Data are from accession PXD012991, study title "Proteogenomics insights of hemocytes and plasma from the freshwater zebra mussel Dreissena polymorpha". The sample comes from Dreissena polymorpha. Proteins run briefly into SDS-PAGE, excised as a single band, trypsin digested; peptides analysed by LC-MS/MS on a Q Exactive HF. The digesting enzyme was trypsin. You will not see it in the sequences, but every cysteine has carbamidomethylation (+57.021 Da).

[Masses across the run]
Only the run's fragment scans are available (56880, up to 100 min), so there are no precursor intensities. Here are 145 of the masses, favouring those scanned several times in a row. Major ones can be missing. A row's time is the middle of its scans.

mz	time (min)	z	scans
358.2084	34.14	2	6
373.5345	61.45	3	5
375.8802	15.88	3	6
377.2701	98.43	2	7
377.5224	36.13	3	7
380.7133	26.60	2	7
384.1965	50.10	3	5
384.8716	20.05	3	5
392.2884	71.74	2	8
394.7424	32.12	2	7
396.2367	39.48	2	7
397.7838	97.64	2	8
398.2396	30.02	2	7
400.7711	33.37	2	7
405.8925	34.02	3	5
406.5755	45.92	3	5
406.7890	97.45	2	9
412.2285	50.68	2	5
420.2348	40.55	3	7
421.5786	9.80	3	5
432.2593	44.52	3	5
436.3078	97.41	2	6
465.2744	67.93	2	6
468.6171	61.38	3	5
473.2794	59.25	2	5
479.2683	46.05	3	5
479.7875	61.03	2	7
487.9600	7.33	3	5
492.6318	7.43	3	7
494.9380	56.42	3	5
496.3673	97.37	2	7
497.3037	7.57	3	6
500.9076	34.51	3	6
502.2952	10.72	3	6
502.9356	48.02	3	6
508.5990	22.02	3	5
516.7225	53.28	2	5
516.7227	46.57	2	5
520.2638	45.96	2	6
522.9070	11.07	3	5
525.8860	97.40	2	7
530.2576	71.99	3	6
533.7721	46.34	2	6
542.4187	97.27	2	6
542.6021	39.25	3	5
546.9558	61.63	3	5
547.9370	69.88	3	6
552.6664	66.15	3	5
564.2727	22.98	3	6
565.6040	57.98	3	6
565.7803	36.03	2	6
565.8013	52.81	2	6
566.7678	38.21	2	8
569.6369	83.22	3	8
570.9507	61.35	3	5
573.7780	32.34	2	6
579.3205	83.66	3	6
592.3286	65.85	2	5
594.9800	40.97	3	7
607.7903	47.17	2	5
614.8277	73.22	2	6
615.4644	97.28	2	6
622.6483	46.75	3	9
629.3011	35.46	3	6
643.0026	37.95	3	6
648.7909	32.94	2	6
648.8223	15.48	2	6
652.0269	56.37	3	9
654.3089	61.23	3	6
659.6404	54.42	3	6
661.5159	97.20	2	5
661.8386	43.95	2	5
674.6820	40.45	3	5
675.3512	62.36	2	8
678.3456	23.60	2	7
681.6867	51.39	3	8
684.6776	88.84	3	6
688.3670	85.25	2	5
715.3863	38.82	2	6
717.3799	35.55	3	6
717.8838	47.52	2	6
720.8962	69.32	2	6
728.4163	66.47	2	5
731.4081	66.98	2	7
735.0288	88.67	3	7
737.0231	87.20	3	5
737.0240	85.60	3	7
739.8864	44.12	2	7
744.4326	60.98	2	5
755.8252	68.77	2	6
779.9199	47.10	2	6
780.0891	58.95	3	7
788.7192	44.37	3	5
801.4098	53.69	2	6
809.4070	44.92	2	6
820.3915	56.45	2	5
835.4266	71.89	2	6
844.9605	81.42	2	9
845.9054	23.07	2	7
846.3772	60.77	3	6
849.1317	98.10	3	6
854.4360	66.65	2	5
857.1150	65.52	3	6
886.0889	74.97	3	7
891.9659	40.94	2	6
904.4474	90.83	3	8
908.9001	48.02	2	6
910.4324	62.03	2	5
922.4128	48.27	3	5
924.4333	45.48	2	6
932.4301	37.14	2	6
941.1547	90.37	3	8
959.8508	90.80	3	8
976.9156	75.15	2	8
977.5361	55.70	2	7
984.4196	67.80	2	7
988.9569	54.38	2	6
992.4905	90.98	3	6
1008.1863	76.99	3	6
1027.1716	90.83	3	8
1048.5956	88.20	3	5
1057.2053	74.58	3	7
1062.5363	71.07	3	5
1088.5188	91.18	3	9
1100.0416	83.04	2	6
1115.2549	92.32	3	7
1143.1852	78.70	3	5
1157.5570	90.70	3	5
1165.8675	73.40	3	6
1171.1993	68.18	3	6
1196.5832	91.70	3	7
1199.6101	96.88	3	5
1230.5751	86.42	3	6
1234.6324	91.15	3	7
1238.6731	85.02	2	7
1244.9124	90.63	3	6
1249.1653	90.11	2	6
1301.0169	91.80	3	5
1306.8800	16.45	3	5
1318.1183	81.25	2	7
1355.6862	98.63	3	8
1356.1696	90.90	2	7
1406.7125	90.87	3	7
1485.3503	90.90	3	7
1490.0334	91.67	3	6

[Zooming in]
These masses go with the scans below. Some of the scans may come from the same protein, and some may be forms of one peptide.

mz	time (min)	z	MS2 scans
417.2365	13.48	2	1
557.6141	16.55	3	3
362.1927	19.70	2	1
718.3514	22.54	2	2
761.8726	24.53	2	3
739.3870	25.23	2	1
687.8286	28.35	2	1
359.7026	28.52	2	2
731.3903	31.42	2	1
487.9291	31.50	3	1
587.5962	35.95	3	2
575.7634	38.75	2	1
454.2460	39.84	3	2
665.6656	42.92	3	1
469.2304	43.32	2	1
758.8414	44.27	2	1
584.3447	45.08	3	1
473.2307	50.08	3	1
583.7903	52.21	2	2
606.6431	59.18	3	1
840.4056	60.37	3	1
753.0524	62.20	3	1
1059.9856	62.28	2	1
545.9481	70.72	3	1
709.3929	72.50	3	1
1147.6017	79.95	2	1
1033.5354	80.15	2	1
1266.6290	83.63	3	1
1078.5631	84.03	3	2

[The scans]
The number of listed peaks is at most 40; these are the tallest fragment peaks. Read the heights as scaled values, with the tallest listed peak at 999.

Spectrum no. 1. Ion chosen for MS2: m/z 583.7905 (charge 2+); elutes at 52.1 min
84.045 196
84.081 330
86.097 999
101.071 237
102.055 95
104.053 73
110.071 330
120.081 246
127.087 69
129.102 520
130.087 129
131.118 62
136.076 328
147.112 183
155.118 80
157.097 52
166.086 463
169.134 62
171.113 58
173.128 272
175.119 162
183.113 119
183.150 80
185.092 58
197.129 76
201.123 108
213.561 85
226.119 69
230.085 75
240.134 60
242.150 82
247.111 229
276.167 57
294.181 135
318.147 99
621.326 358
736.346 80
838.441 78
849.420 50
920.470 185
Assignment: VM(+15.99)AIDPTEFK, confident, 99%
From: Coatomer subunit alpha (DPMN_160863, A0A9D4ENX9)
Assignments: [(86.097, "imm(L/I)"), (129.102, "y1-18"), (621.326, "y5"), (84.081, "imm(K-17)"), (120.081, "imm(F)"), (247.111, "b2"), (84.045, "imm(E-18)"), (920.470, "y8"), (147.112, "y1"), (294.181, "y2"), (130.087, "y1-17"), (183.113, "b2-64"), (318.147, "b3"), (102.055, "imm(E)"), (736.346, "y6"), (104.053, "imm(M)")]

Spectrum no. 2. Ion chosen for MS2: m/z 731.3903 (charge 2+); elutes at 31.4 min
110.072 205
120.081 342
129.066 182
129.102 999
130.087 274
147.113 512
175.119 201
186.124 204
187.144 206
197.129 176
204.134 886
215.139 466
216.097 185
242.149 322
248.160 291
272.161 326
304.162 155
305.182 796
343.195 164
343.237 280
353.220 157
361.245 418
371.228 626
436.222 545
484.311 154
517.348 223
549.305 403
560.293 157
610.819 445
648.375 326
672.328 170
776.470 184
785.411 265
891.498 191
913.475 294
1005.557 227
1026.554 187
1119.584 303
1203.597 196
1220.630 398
Assignment: GAITNNDKVIMTGK, confident, 99%
From: Acetyl-CoA hydrolase (DPMN_118907, A0A9D4GI90)
Assignments: [(129.102, "y1-18"), (204.134, "y2"), (305.182, "y3"), (436.222, "y4"), (147.113, "y1"), (215.139, "int(IT)"), (610.819, "y11^2+"), (549.305, "y5"), (1220.630, "y11"), (648.375, "y6"), (242.149, "b3"), (1119.584, "y10"), (913.475, "b9"), (130.087, "y1-17"), (187.144, "int(IT-28)"), (186.124, "y2-18"), (1203.597, "y11-17"), (891.498, "y8"), (1026.554, "b10"), (216.097, "int(TN)"), (776.470, "y7"), (129.066, "b2"), (197.129, "int(IT-18)"), (343.195, "b4"), (560.293, "y10^2+")]

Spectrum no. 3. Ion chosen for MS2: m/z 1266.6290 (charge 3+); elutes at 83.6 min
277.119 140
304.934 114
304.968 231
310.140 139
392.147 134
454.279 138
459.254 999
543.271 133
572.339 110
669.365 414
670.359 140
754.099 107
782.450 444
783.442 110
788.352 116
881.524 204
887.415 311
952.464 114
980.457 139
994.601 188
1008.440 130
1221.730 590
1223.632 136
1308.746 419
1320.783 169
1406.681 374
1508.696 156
Assignment: FEDAEGCLQEALDKDSNNPETLVNLIVLSQHLGK picked at isotope +1, likely, 75%; FEDAEGCLQEALDKDSN(+0.98)NPETLVNLIVLSQHLGK, unlikely, 10%; none of these, unlikely, 15%
The extra dalton could be deamidation or an isotope peak.
From: Coatomer subunit epsilon (DPMN_073255, A0A9D4BYP7)
Assignments (best match): [(1221.730, "y11"), (782.450, "y7"), (669.365, "y6"), (881.524, "y8"), (994.601, "y9"), (1320.783, "y12"), (277.119, "b2"), (454.279, "y4"), (392.147, "b3")]

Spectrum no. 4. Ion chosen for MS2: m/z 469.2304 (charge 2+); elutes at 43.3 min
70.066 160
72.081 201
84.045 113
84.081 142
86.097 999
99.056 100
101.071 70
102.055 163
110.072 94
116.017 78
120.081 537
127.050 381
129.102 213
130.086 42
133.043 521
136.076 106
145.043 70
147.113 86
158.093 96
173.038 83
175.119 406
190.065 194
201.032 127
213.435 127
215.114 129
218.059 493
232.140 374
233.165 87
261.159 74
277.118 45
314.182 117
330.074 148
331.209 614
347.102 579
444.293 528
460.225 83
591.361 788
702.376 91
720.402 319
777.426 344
Assignment: CGEFIVGR, confident, 99%
From: LIM zinc-binding domain-containing protein (DPMN_151155, A0A9D4J712)
Assignments: [(86.097, "imm(L/I)"), (591.361, "y5"), (331.209, "y3"), (347.102, "b3"), (120.081, "imm(F)"), (444.293, "y4"), (133.043, "a1"), (218.059, "b2"), (175.119, "y1"), (232.140, "y2"), (777.426, "y7"), (720.402, "y6"), (72.081, "imm(V)"), (190.065, "a2"), (102.055, "imm(E)"), (215.114, "y2-17"), (314.182, "y3-17"), (84.045, "imm(E-18)"), (158.093, "y1-17"), (233.165, "int(FI-28)"), (460.225, "p-18^2+"), (261.159, "int(FI)"), (277.118, "int(EF)")]

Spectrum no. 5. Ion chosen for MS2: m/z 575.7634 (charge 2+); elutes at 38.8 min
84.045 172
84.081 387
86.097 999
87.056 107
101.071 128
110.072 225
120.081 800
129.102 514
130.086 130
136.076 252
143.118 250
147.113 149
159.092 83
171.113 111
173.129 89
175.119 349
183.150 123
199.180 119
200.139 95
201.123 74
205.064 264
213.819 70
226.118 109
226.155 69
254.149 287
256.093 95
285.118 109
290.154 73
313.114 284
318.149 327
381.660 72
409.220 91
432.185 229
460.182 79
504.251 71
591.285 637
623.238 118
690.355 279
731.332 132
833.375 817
Assignment: M(+15.99)GIPICGACR, probable, 90%
From: LIM zinc-binding domain-containing protein (DPMN_151155, A0A9D4J712)
Assignments: [(86.097, "imm(L/I)"), (833.375, "y7"), (175.119, "y1"), (318.149, "b3"), (254.149, "b3-64"), (205.064, "b2"), (623.238, "y5"), (290.154, "a3")]

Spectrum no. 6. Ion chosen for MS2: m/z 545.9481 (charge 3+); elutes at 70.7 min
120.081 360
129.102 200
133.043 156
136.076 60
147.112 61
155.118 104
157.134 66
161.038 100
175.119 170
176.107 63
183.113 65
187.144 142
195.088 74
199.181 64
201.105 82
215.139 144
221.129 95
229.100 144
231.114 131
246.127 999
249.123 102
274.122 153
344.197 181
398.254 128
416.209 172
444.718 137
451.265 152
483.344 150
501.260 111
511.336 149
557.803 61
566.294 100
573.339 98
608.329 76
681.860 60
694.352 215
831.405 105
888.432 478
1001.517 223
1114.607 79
Assignment: CLFTLLGHQDYIR, confident, 99%
From: Coatomer subunit alpha (DPMN_160863, A0A9D4ENX9)
Assignments: [(246.127, "a2"), (888.432, "y7"), (120.081, "imm(F)"), (1001.517, "y8"), (694.352, "y5"), (416.209, "y6^2+"), (175.119, "y1"), (133.043, "a1"), (274.122, "b2"), (451.265, "y3"), (215.139, "int(TL)"), (187.144, "int(TL-28)"), (444.718, "y7^2+"), (231.114, "int(FT-18)"), (501.260, "y8^2+"), (831.405, "y6"), (249.123, "int(FT)"), (566.294, "y4"), (221.129, "int(FT-28)"), (1114.607, "y9"), (608.329, "y10^2+"), (195.088, "int(GH)"), (557.803, "y9^2+"), (681.860, "y11^2+"), (136.076, "imm(Y)")]

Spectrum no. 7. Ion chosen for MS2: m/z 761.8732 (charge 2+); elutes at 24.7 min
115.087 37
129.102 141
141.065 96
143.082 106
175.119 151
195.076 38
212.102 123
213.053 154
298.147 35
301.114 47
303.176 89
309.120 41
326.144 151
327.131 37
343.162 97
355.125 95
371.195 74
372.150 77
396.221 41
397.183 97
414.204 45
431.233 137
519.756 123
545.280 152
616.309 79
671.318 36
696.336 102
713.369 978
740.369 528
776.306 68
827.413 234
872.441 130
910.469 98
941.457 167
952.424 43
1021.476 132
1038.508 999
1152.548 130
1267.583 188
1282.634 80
Assignment: unidentified

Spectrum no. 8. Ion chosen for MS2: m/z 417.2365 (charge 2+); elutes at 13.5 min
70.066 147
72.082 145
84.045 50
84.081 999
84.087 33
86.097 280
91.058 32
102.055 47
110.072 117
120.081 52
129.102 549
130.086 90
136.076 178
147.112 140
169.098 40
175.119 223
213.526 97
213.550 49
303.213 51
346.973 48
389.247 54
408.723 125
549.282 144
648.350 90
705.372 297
Assignment: KGVCTLR, confident, 99%
From: RHD domain-containing protein (DPMN_096311, A0A9D4L9H9)
Assignments: [(84.081, "imm(K-17)"), (705.372, "y6"), (86.097, "imm(L/I)"), (175.119, "y1"), (72.082, "imm(V)"), (549.282, "y4"), (408.723, "p-17^2+"), (648.350, "y5"), (389.247, "y3"), (169.098, "b2-17")]

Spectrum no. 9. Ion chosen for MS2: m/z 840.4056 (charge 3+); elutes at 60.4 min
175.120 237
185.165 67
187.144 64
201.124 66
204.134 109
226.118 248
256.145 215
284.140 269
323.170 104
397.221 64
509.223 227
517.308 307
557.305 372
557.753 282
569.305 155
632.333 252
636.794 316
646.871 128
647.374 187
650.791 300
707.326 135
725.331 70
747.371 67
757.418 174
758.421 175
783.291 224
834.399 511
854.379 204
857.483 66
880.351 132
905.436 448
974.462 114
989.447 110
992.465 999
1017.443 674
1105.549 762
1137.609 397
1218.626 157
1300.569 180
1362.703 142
Assignment: TTTFHHEYPWILSASDDQTIR picked at isotope +1, confident, 99%
From: Coatomer subunit alpha (DPMN_160863, A0A9D4ENX9)
Assignments: [(992.465, "y9"), (1105.549, "y10"), (1017.443, "b8"), (834.399, "y7"), (905.436, "y8"), (517.308, "y4"), (650.791, "b10^2+"), (557.753, "b9^2+"), (284.140, "int(PW)"), (632.333, "y5"), (175.120, "y1"), (509.223, "b8^2+"), (256.145, "int(PW-28)"), (854.379, "b7"), (1300.569, "b10"), (1218.626, "y11"), (707.326, "b11^2+"), (974.462, "y9-18"), (989.447, "a8"), (725.331, "b6"), (747.371, "y6"), (201.124, "int(LS)"), (397.221, "int(PWI)")]

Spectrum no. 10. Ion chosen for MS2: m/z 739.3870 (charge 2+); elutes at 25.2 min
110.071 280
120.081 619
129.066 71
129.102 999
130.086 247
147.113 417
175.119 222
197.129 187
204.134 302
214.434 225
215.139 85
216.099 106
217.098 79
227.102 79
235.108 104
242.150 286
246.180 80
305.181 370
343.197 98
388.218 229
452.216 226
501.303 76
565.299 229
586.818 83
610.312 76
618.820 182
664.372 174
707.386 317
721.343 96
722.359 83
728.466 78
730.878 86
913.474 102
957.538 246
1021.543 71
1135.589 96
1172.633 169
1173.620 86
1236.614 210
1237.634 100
Against scan 2, this peptide measures about 15.99 Da heavier. Recurring here: scan 2's b2, b3, b4, b9, y1, y2 and y3. Shifted by that mass: scan 2's y4 to 452.216, y5 to 565.299, y6 to 664.372, y10 to 1135.589, y11 to 1236.614.
Assignment: GAITNNDKVIM(+15.99)TGK, confident, 99%
From: Acetyl-CoA hydrolase (DPMN_118907, A0A9D4GI90)
Assignments: [(129.102, "y1-18"), (147.113, "y1"), (305.181, "y3"), (707.386, "p-64^2+"), (204.134, "y2"), (242.150, "b3"), (130.086, "y1-17"), (957.538, "y9-64"), (388.218, "y7-17^2+"), (565.299, "y5"), (452.216, "y4"), (1236.614, "y11"), (197.129, "int(IT-18)"), (618.820, "y11^2+"), (664.372, "y6"), (1172.633, "y11-64"), (216.099, "int(TN)"), (913.474, "b9"), (343.197, "b4"), (1135.589, "y10"), (730.878, "p-17^2+"), (215.139, "int(IT)"), (586.818, "y11-64^2+"), (728.466, "y7-64"), (610.312, "y11-17^2+"), (501.303, "y5-64"), (129.066, "b2"), (1021.543, "y9")]

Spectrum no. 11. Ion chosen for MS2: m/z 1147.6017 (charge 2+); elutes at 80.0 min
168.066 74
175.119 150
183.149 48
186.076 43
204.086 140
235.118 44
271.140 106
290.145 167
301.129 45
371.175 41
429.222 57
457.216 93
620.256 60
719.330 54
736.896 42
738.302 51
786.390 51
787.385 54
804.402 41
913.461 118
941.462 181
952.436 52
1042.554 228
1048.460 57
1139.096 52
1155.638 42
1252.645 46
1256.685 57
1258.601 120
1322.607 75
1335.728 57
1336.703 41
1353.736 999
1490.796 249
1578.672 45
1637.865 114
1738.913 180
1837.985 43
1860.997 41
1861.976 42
Assignment: GVNWVTFHPTLPLIVSGADDR, confident, 99%
From: Coatomer subunit alpha (DPMN_160863, A0A9D4ENX9)
Assignments: [(1353.736, "y13"), (1490.796, "y14"), (1042.554, "y10"), (941.462, "b8"), (1738.913, "y16"), (290.145, "y2"), (175.119, "y1"), (913.461, "a8"), (1637.865, "y15"), (271.140, "b3"), (457.216, "b4"), (429.222, "a4"), (1256.685, "y12"), (1335.728, "y13-18"), (719.330, "y7"), (786.390, "b7-18"), (1252.645, "b11"), (301.129, "int(NW)"), (235.118, "int(HP)"), (1837.985, "y17"), (1155.638, "y11"), (736.896, "y14-18^2+"), (804.402, "b7"), (1336.703, "y13-17")]

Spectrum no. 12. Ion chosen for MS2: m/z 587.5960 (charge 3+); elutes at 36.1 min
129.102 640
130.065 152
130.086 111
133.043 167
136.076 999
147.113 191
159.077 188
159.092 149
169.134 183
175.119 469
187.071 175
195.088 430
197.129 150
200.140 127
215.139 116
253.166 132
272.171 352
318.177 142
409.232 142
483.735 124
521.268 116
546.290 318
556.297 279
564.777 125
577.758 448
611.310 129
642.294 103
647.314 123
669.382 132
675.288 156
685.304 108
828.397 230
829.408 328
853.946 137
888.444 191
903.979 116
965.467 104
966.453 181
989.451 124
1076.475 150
Assignment: GHYNNVSCCLFHPR, confident, 99%
From: Coatomer subunit alpha (DPMN_160863, A0A9D4ENX9)
Assignments: [(136.076, "imm(Y)"), (175.119, "y1"), (195.088, "b2"), (272.171, "y2"), (829.408, "y6"), (556.297, "y4"), (133.043, "imm(C(cam))"), (1076.475, "y8"), (409.232, "y3"), (669.382, "y5"), (989.451, "y7"), (685.304, "b6")]

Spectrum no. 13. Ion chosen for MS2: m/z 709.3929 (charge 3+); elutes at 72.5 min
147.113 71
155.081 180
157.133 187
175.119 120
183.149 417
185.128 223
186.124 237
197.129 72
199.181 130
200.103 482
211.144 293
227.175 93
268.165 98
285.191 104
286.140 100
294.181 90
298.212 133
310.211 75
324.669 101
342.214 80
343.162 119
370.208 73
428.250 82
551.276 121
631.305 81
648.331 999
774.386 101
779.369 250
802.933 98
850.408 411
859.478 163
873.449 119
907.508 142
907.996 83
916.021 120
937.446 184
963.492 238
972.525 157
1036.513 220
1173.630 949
Assignment: GAALGLDGLGKPIIAMPSTTSR, probable, 90%
From: Acetyl-CoA hydrolase (DPMN_118907, A0A9D4GI90)
Assignments: [(648.331, "y6"), (1173.630, "y11"), (200.103, "b3"), (183.149, "int(PI-28)"), (850.408, "y8"), (211.144, "int(PI)"), (779.369, "y7"), (963.492, "y9"), (186.124, "int(GK)"), (185.128, "int(AL)"), (157.133, "int(AL-28)"), (298.212, "int(IIA)"), (199.181, "int(II-28)"), (551.276, "y5"), (175.119, "y1"), (343.162, "int(GLDG)"), (324.669, "y6^2+"), (286.140, "int(GLD)"), (227.175, "int(II)"), (631.305, "y6-17"), (342.214, "a5"), (370.208, "b5")]

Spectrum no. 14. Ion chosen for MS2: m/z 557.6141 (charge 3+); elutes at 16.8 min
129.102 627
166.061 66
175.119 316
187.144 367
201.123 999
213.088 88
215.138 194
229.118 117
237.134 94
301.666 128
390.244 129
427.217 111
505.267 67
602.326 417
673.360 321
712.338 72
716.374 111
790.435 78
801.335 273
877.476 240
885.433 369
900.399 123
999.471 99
Assignment: DIQDAKNPDAPDSKR picked at isotope +1, confident, 99%
From: Coatomer subunit alpha (DPMN_160863, A0A9D4ENX9)
Assignments: [(201.123, "a2"), (602.326, "y5"), (885.433, "y8"), (673.360, "y6"), (175.119, "y1"), (390.244, "y3"), (301.666, "y5^2+"), (229.118, "b2"), (999.471, "y9"), (213.088, "int(PD)"), (712.338, "y13-18^2+"), (505.267, "y4")]

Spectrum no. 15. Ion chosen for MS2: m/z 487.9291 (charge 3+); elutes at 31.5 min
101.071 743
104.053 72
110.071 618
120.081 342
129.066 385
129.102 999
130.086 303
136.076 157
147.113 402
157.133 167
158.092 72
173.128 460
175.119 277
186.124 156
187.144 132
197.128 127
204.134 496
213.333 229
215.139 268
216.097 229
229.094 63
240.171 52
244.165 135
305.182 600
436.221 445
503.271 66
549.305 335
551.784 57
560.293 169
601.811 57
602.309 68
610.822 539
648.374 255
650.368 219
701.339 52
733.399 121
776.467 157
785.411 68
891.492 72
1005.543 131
The same neutral mass as scan 2, at another charge and at about the same time. The peaks in common include scan 2's y3, y4, y5, y6, y7, y8, y10^2+ and y11^2+.
Assignment: GAITNNDKVIMTGK, confident, 99%
From: Acetyl-CoA hydrolase (DPMN_118907, A0A9D4GI90)
Assignments: [(129.102, "y1-18"), (101.071, "a2"), (305.182, "y3"), (610.822, "y11^2+"), (204.134, "y2"), (436.221, "y4"), (147.113, "y1"), (129.066, "b2"), (549.305, "y5"), (130.086, "y1-17"), (215.139, "int(IT)"), (648.374, "y6"), (216.097, "int(TN)"), (560.293, "y10^2+"), (776.467, "y7"), (186.124, "y2-18"), (187.144, "int(IT-28)"), (1005.543, "y9"), (197.128, "int(IT-18)"), (891.492, "y8"), (104.053, "imm(M)"), (602.309, "y11-17^2+"), (503.271, "y9^2+"), (229.094, "int(NN)"), (601.811, "y11-18^2+"), (551.784, "y10-17^2+")]

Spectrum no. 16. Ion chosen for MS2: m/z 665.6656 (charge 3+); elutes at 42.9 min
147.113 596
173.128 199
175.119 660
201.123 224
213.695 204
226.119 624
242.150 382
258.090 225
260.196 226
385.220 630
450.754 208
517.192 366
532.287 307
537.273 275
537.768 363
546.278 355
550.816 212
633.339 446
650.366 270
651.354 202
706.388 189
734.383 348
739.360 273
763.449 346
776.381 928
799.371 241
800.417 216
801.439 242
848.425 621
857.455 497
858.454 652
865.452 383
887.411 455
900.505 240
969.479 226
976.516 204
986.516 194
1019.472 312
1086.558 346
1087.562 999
Assignment: RLDFTTNKDQPCMQLK, confident, 99%
From: Coatomer subunit alpha (DPMN_160863, A0A9D4ENX9)
Assignments: [(776.381, "y6"), (385.220, "b3"), (226.119, "int(QP)"), (848.425, "b7"), (147.113, "y1"), (887.411, "y7-17"), (633.339, "b5"), (242.150, "int(QL)"), (517.192, "int(QPCM)"), (537.768, "b9-17^2+"), (546.278, "b9^2+"), (734.383, "b6"), (1019.472, "y8"), (532.287, "b4"), (537.273, "b9-18^2+"), (260.196, "y2"), (258.090, "int(PC)"), (976.516, "b8"), (706.388, "a6")]

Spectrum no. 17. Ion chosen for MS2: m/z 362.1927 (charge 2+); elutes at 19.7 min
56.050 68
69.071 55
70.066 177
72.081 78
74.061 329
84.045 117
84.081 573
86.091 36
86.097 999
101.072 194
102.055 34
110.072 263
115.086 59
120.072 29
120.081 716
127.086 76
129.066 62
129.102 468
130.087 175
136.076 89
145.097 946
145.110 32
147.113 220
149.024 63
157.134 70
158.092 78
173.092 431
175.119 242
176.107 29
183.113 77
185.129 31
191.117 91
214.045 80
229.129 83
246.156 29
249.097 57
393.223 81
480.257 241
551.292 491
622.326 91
Assignment: TAASFAR, confident, 99%
From: Coatomer subunit alpha (DPMN_160863, A0A9D4ENX9)
Assignments: [(145.097, "a2"), (120.081, "imm(F)"), (551.292, "y5"), (173.092, "b2"), (74.061, "a1"), (175.119, "y1"), (480.257, "y4"), (622.326, "y6"), (229.129, "y2-17"), (393.223, "y3"), (158.092, "y1-17"), (246.156, "y2")]

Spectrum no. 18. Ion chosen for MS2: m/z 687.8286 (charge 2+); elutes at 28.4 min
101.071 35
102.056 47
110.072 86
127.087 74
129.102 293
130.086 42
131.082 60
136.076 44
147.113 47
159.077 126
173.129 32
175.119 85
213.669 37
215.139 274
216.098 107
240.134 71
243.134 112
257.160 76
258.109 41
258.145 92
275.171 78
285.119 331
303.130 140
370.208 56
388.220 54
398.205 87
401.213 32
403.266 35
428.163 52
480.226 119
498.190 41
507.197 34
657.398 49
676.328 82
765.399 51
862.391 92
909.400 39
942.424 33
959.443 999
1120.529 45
Assignment: SAGSIPGESSTPER, confident, 99%
From: RHD domain-containing protein (DPMN_096311, A0A9D4L9H9)
Assignments: [(959.443, "y9"), (285.119, "b4-18"), (303.130, "b4"), (159.077, "b2"), (480.226, "y9^2+"), (216.098, "b3"), (258.145, "int(GSI)"), (862.391, "y8"), (398.205, "b5-18"), (175.119, "y1"), (676.328, "y6"), (240.134, "int(GSI-18)"), (131.082, "a2"), (102.056, "imm(E)"), (942.424, "y9-17"), (401.213, "y3")]

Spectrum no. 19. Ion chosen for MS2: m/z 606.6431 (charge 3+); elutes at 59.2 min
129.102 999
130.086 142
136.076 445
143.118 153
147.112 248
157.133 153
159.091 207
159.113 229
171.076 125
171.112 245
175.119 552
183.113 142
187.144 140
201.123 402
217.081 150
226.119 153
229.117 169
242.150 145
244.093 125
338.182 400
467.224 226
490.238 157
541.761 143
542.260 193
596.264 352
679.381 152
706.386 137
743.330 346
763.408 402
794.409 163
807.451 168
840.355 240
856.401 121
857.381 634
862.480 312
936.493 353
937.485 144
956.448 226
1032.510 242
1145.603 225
Assignment: LLHDQVGVVNFEEYR, confident, 99%
From: Coatomer subunit alpha (DPMN_160863, A0A9D4ENX9)
Assignments: [(857.381, "y6"), (175.119, "y1"), (136.076, "imm(Y)"), (763.408, "b7"), (338.182, "y2"), (596.264, "y4"), (743.330, "y5"), (862.480, "b8"), (840.355, "y6-17"), (956.448, "y7"), (467.224, "y3"), (706.386, "b6"), (244.093, "int(DQ)")]

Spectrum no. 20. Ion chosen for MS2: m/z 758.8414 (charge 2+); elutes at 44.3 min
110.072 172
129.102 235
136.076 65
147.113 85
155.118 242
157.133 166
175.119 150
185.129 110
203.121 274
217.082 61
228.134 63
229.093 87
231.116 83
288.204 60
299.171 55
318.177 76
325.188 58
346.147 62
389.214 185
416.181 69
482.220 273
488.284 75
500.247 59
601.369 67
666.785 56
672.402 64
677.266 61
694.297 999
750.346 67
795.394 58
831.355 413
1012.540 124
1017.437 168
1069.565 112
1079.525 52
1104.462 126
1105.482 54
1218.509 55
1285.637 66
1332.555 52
Assignment: ALNNSWHPDCFR, confident, 99%
From: LIM zinc-binding domain-containing protein (DPMN_151155, A0A9D4J712)
Assignments: [(694.297, "y5"), (831.355, "y6"), (482.220, "y3"), (110.072, "imm(H)"), (1017.437, "y7"), (157.133, "a2"), (175.119, "y1"), (1104.462, "y8"), (185.129, "b2"), (229.093, "int(NN)"), (416.181, "y6^2+"), (228.134, "int(LN)"), (677.266, "y5-17"), (500.247, "b5"), (666.785, "y10^2+"), (299.171, "b3"), (1218.509, "y9"), (1332.555, "y10")]

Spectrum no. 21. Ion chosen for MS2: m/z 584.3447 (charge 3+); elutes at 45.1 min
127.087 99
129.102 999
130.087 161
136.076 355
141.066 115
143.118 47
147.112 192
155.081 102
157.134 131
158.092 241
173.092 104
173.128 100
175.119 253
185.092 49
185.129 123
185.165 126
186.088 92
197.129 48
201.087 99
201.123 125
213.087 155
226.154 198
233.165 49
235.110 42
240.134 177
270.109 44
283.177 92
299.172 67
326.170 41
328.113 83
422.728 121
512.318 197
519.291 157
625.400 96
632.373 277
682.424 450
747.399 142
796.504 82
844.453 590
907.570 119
Assignment: RLLELGPKPDIATTAR, confident, 99%
From: Coatomer subunit alpha (DPMN_160863, A0A9D4ENX9)
Assignments: [(844.453, "y8"), (682.424, "b6"), (632.373, "y6"), (175.119, "y1"), (158.092, "y1-17"), (226.154, "int(PK)"), (512.318, "b4"), (519.291, "y5"), (213.087, "int(PD)"), (747.399, "y7"), (157.134, "int(IA-28)"), (185.129, "int(IA)"), (422.728, "y8^2+"), (907.570, "b8"), (173.092, "int(AT)"), (155.081, "int(GP)"), (127.087, "b2-17^2+"), (625.400, "b5"), (283.177, "int(GPK)"), (185.092, "int(PD-28)"), (326.170, "int(PDI)")]

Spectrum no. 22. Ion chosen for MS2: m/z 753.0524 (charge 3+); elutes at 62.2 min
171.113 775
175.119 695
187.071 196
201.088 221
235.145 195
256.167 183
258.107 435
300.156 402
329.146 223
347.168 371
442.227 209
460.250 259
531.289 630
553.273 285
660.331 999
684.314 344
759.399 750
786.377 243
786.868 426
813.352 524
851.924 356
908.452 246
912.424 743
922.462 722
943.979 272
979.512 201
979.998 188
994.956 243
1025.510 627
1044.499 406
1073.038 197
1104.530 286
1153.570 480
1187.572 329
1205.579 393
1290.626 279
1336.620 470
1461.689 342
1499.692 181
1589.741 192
Assignment: LGEAALLQGNHQIVEMSYQR, confident, 99%
From: Coatomer subunit alpha (DPMN_160863, A0A9D4ENX9)
Assignments: [(171.113, "b2"), (912.424, "y7"), (175.119, "y1"), (1025.510, "y8"), (813.352, "y6"), (1153.570, "y9"), (258.107, "int(GEA)"), (786.868, "y13-17^2+"), (300.156, "b3"), (851.924, "y14^2+"), (684.314, "y5"), (1461.689, "y12"), (553.273, "y4"), (1290.626, "y10"), (943.979, "y16^2+"), (908.452, "y15^2+"), (786.377, "y13-18^2+"), (329.146, "int(GEAA)"), (201.088, "int(EA)"), (442.227, "b5"), (979.512, "y17^2+"), (187.071, "int(GE)"), (1589.741, "y13"), (256.167, "int(AAL)")]

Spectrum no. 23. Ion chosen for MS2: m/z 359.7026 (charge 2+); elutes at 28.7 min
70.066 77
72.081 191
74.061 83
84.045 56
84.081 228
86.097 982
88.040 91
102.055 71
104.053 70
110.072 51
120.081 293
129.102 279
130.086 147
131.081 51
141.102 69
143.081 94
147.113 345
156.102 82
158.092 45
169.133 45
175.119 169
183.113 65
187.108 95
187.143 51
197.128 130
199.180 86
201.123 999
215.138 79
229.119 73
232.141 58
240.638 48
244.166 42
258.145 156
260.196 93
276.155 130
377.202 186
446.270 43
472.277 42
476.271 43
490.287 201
Assignment: none found

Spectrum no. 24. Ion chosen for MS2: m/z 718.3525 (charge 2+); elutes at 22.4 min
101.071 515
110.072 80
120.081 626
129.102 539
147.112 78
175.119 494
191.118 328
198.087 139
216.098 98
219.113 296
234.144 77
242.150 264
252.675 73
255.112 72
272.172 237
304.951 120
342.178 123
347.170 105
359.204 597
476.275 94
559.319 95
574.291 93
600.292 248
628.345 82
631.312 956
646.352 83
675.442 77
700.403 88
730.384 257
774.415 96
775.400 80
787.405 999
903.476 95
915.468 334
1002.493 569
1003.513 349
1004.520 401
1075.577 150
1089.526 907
Assignment: FAQSSQGVGSQPSR, confident, 99%
From: ENTH domain-containing protein (DPMN_181808, A0A9D4I4R8)
Assignments: [(787.405, "y8"), (631.312, "y6"), (1089.526, "y11"), (120.081, "imm(F)"), (359.204, "y3"), (1002.493, "y10"), (101.071, "imm(Q)"), (175.119, "y1"), (915.468, "y9"), (191.118, "a2"), (219.113, "b2"), (730.384, "y7"), (600.292, "y12-18^2+"), (198.087, "int(QS-18)"), (342.178, "y3-17"), (347.170, "b3"), (216.098, "int(QS)"), (574.291, "y5")]

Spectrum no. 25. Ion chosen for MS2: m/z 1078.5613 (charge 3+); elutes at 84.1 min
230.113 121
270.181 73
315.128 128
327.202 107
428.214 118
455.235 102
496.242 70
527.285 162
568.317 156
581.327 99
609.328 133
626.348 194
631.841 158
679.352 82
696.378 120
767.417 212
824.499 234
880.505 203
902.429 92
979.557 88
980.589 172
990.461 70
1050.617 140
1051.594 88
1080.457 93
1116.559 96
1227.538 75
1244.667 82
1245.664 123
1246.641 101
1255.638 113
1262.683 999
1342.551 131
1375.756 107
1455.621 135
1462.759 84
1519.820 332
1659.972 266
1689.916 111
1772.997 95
Assignment: VVAENLVSDGATLQM(+15.99)GIGSIPDAVLAQLGNHK, probable, 90%
From: Acetyl-CoA hydrolase (DPMN_118907, A0A9D4GI90)
Assignments: [(1262.683, "y12"), (1519.820, "y15"), (767.417, "y7"), (880.505, "y8"), (626.348, "b6"), (631.841, "y12^2+"), (568.317, "y5"), (1050.617, "y10"), (609.328, "b6-17"), (315.128, "int(AEN)"), (1245.664, "y12-17"), (230.113, "int(GAT)"), (696.378, "y6"), (428.214, "int(AENL)"), (1689.916, "y17"), (327.202, "int(NLV)"), (1375.756, "y13"), (455.235, "y4"), (1246.641, "y25-17^2+"), (979.557, "y9"), (1244.667, "y12-18"), (679.352, "y6-17"), (270.181, "b3"), (496.242, "b5-17")]

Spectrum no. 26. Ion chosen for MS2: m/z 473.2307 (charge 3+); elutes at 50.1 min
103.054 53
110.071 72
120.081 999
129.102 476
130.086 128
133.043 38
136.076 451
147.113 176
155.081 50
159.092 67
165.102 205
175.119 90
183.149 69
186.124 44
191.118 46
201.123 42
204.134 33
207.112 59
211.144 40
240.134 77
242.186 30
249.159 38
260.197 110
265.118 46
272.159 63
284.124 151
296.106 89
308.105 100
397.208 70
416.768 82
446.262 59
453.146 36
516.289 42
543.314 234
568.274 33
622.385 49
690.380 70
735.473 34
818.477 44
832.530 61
Assignment: FCYEKFPGELK, confident, 99%
From: LIM zinc-binding domain-containing protein (DPMN_151155, A0A9D4J712)
Assignments: [(120.081, "imm(F)"), (129.102, "y1-18"), (136.076, "imm(Y)"), (543.314, "y5"), (147.113, "y1"), (284.124, "int(PGE)"), (130.086, "y1-17"), (260.197, "y2"), (308.105, "b2"), (690.380, "y6"), (397.208, "int(PGEL)"), (272.159, "y5^2+"), (446.262, "y4"), (155.081, "int(PG)"), (818.477, "y7"), (133.043, "imm(C(cam))"), (453.146, "int(CYE)"), (568.274, "int(YEKF)"), (242.186, "y2-18")]

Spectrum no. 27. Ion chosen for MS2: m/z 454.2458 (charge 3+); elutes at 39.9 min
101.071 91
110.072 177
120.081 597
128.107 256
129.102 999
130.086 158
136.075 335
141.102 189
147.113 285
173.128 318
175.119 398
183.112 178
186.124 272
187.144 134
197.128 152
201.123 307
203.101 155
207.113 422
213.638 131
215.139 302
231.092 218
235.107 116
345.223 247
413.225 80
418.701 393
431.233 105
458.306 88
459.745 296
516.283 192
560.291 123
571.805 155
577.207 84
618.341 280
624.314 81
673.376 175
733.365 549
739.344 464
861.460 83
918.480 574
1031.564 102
Assignment: VTEIGKDCIGLR, confident, 99%
From: Coatomer subunit alpha (DPMN_160863, A0A9D4ENX9)
Assignments: [(918.480, "y8"), (733.365, "y6"), (175.119, "y1"), (173.128, "a2"), (201.123, "b2"), (459.745, "y8^2+"), (618.341, "y5"), (345.223, "y3"), (516.283, "y9^2+"), (183.112, "b2-18"), (571.805, "y10-18^2+"), (431.233, "y7^2+"), (1031.564, "y9"), (458.306, "y4"), (861.460, "y7")]

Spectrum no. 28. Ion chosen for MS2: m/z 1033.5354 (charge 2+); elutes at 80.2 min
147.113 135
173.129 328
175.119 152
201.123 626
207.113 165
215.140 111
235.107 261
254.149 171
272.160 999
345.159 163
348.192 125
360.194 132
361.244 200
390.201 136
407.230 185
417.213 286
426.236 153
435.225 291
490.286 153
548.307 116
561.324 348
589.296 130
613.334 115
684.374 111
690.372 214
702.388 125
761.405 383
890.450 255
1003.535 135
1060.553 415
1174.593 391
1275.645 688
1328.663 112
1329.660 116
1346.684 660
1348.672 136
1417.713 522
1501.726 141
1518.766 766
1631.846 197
Assignment: SLAYLTAATNGLEAEAETLK, confident, 99%
From: Coatomer subunit alpha (DPMN_160863, A0A9D4ENX9)
Assignments: [(272.160, "b3"), (1518.766, "y15"), (1275.645, "y12"), (1346.684, "y13"), (201.123, "b2"), (1417.713, "y14"), (1060.553, "y10"), (1174.593, "y11"), (761.405, "y7"), (561.324, "y5"), (173.129, "a2"), (435.225, "b4"), (417.213, "b4-18"), (235.107, "int(AY)"), (890.450, "y8"), (690.372, "y6"), (361.244, "y3"), (1631.846, "y16"), (407.230, "a4"), (254.149, "b3-18"), (207.113, "int(AY-28)"), (490.286, "y4"), (1501.726, "y15-17"), (1003.535, "y9"), (147.113, "y1"), (348.192, "int(LAY)"), (702.388, "b7-18"), (1329.660, "y13-17"), (548.307, "b5"), (1328.663, "y13-18"), (215.140, "int(LT)")]

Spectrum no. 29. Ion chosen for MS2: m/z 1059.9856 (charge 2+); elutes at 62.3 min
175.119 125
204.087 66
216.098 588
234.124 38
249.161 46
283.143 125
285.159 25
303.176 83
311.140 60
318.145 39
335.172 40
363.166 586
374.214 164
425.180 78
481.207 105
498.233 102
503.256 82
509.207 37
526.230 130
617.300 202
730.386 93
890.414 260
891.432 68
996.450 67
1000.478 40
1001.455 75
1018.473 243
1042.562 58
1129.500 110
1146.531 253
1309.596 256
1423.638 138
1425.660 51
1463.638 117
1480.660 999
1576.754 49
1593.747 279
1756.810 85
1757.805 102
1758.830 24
Assignment: TNFYIGNYQQCINEAQR, confident, 99%
From: Coatomer subunit epsilon (DPMN_073255, A0A9D4BYP7)
Assignments: [(1480.660, "y12"), (216.098, "b2"), (363.166, "b3"), (1593.747, "y13"), (890.414, "y7"), (1309.596, "y10"), (1146.531, "y9"), (1018.473, "y8"), (617.300, "y5"), (374.214, "y3"), (1423.638, "y11"), (526.230, "b4"), (283.143, "int(FY-28)"), (175.119, "y1"), (1463.638, "y12-17"), (1129.500, "y9-17"), (498.233, "a4"), (1757.805, "y14 13C"), (730.386, "y6"), (1756.810, "y14"), (303.176, "y2"), (503.256, "y4"), (425.180, "int(NFY)"), (1001.455, "y8-17"), (311.140, "int(FY)"), (335.172, "a3"), (509.207, "b4-17")]

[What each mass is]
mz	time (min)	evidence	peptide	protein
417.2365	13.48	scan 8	KGVCTLR	RHD domain-containing protein (A0A9D4L9H9)
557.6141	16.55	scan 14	DIQDAKNPDAPDSKR picked at isotope +1	Coatomer subunit alpha (A0A9D4ENX9)
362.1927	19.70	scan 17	TAASFAR	Coatomer subunit alpha (A0A9D4ENX9)
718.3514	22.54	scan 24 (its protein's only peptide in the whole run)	FAQSSQGVGSQPSR	ENTH domain-containing protein (A0A9D4I4R8) (rests on one peptide)
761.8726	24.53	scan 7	unknown	-
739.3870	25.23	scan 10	GAITNNDKVIM(+15.99)TGK	Acetyl-CoA hydrolase (A0A9D4GI90)
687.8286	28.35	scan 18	SAGSIPGESSTPER	RHD domain-containing protein (A0A9D4L9H9)
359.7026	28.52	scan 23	unknown	-
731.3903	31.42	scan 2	GAITNNDKVIMTGK	Acetyl-CoA hydrolase (A0A9D4GI90)
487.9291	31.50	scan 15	GAITNNDKVIMTGK	Acetyl-CoA hydrolase (A0A9D4GI90)
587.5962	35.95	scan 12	GHYNNVSCCLFHPR	Coatomer subunit alpha (A0A9D4ENX9)
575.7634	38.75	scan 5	M(+15.99)GIPICGACR	LIM zinc-binding domain-containing protein (A0A9D4J712)
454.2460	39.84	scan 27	VTEIGKDCIGLR	Coatomer subunit alpha (A0A9D4ENX9)
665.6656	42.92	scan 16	RLDFTTNKDQPCMQLK	Coatomer subunit alpha (A0A9D4ENX9)
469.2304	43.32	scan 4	CGEFIVGR	LIM zinc-binding domain-containing protein (A0A9D4J712)
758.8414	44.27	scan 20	ALNNSWHPDCFR	LIM zinc-binding domain-containing protein (A0A9D4J712)
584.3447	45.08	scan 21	RLLELGPKPDIATTAR	Coatomer subunit alpha (A0A9D4ENX9)
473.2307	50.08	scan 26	FCYEKFPGELK	LIM zinc-binding domain-containing protein (A0A9D4J712)
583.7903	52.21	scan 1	VM(+15.99)AIDPTEFK	Coatomer subunit alpha (A0A9D4ENX9)
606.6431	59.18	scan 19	LLHDQVGVVNFEEYR	Coatomer subunit alpha (A0A9D4ENX9)
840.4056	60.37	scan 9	TTTFHHEYPWILSASDDQTIR picked at isotope +1	Coatomer subunit alpha (A0A9D4ENX9)
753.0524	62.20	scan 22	LGEAALLQGNHQIVEMSYQR	Coatomer subunit alpha (A0A9D4ENX9)
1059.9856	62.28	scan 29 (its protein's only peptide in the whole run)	TNFYIGNYQQCINEAQR	Coatomer subunit epsilon (A0A9D4BYP7) (rests on one peptide)
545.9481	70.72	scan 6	CLFTLLGHQDYIR	Coatomer subunit alpha (A0A9D4ENX9)
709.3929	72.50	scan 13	GAALGLDGLGKPIIAMPSTTSR	Acetyl-CoA hydrolase (A0A9D4GI90)
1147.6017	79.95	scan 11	GVNWVTFHPTLPLIVSGADDR	Coatomer subunit alpha (A0A9D4ENX9)
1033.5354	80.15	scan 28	SLAYLTAATNGLEAEAETLK	Coatomer subunit alpha (A0A9D4ENX9)
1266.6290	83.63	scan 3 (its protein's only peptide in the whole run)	FEDAEGCLQEALDKDSNNPETLVNLIVLSQHLGK picked at isotope +1 (uncertain)	Coatomer subunit epsilon (A0A9D4BYP7) (rests on one peptide)
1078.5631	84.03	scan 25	VVAENLVSDGATLQM(+15.99)GIGSIPDAVLAQLGNHK	Acetyl-CoA hydrolase (A0A9D4GI90)

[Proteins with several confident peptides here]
- Scans 1, 6, 9, 11, 12, 14, 16, 17, 19, 21, 22, 27 and 28: 13 peptides of Coatomer subunit alpha (DPMN_160863, A0A9D4ENX9). These scans cover residues 147-180, 271-291, 311-324, 407-422, 463-477, 654-663, 742-761, 821-840, 1003-1017, 1181-1203 and 1267-1278 of its 1285 residues.
- Scans 2, 10, 13, 15 and 25: 3 peptides of Acetyl-CoA hydrolase (DPMN_118907, A0A9D4GI90). These scans cover residues 236-267, 287-300 and 379-400 of its 411 residues.
- Scans 3 and 29: 2 peptides of Coatomer subunit epsilon (DPMN_073255, A0A9D4BYP7). These scans cover residues 15-31 and 223-256 of its 301 residues.
- Scans 4, 5, 20 and 26: 4 peptides of LIM zinc-binding domain-containing protein (DPMN_151155, A0A9D4J712). These scans cover residues 1894-1901, 1905-1916, 2008-2017 and 2122-2132 of its 2145 residues.
- Scans 8 and 18: 2 peptides of RHD domain-containing protein (DPMN_096311, A0A9D4L9H9). These scans cover residues 95-108 and 150-156 of its 643 residues.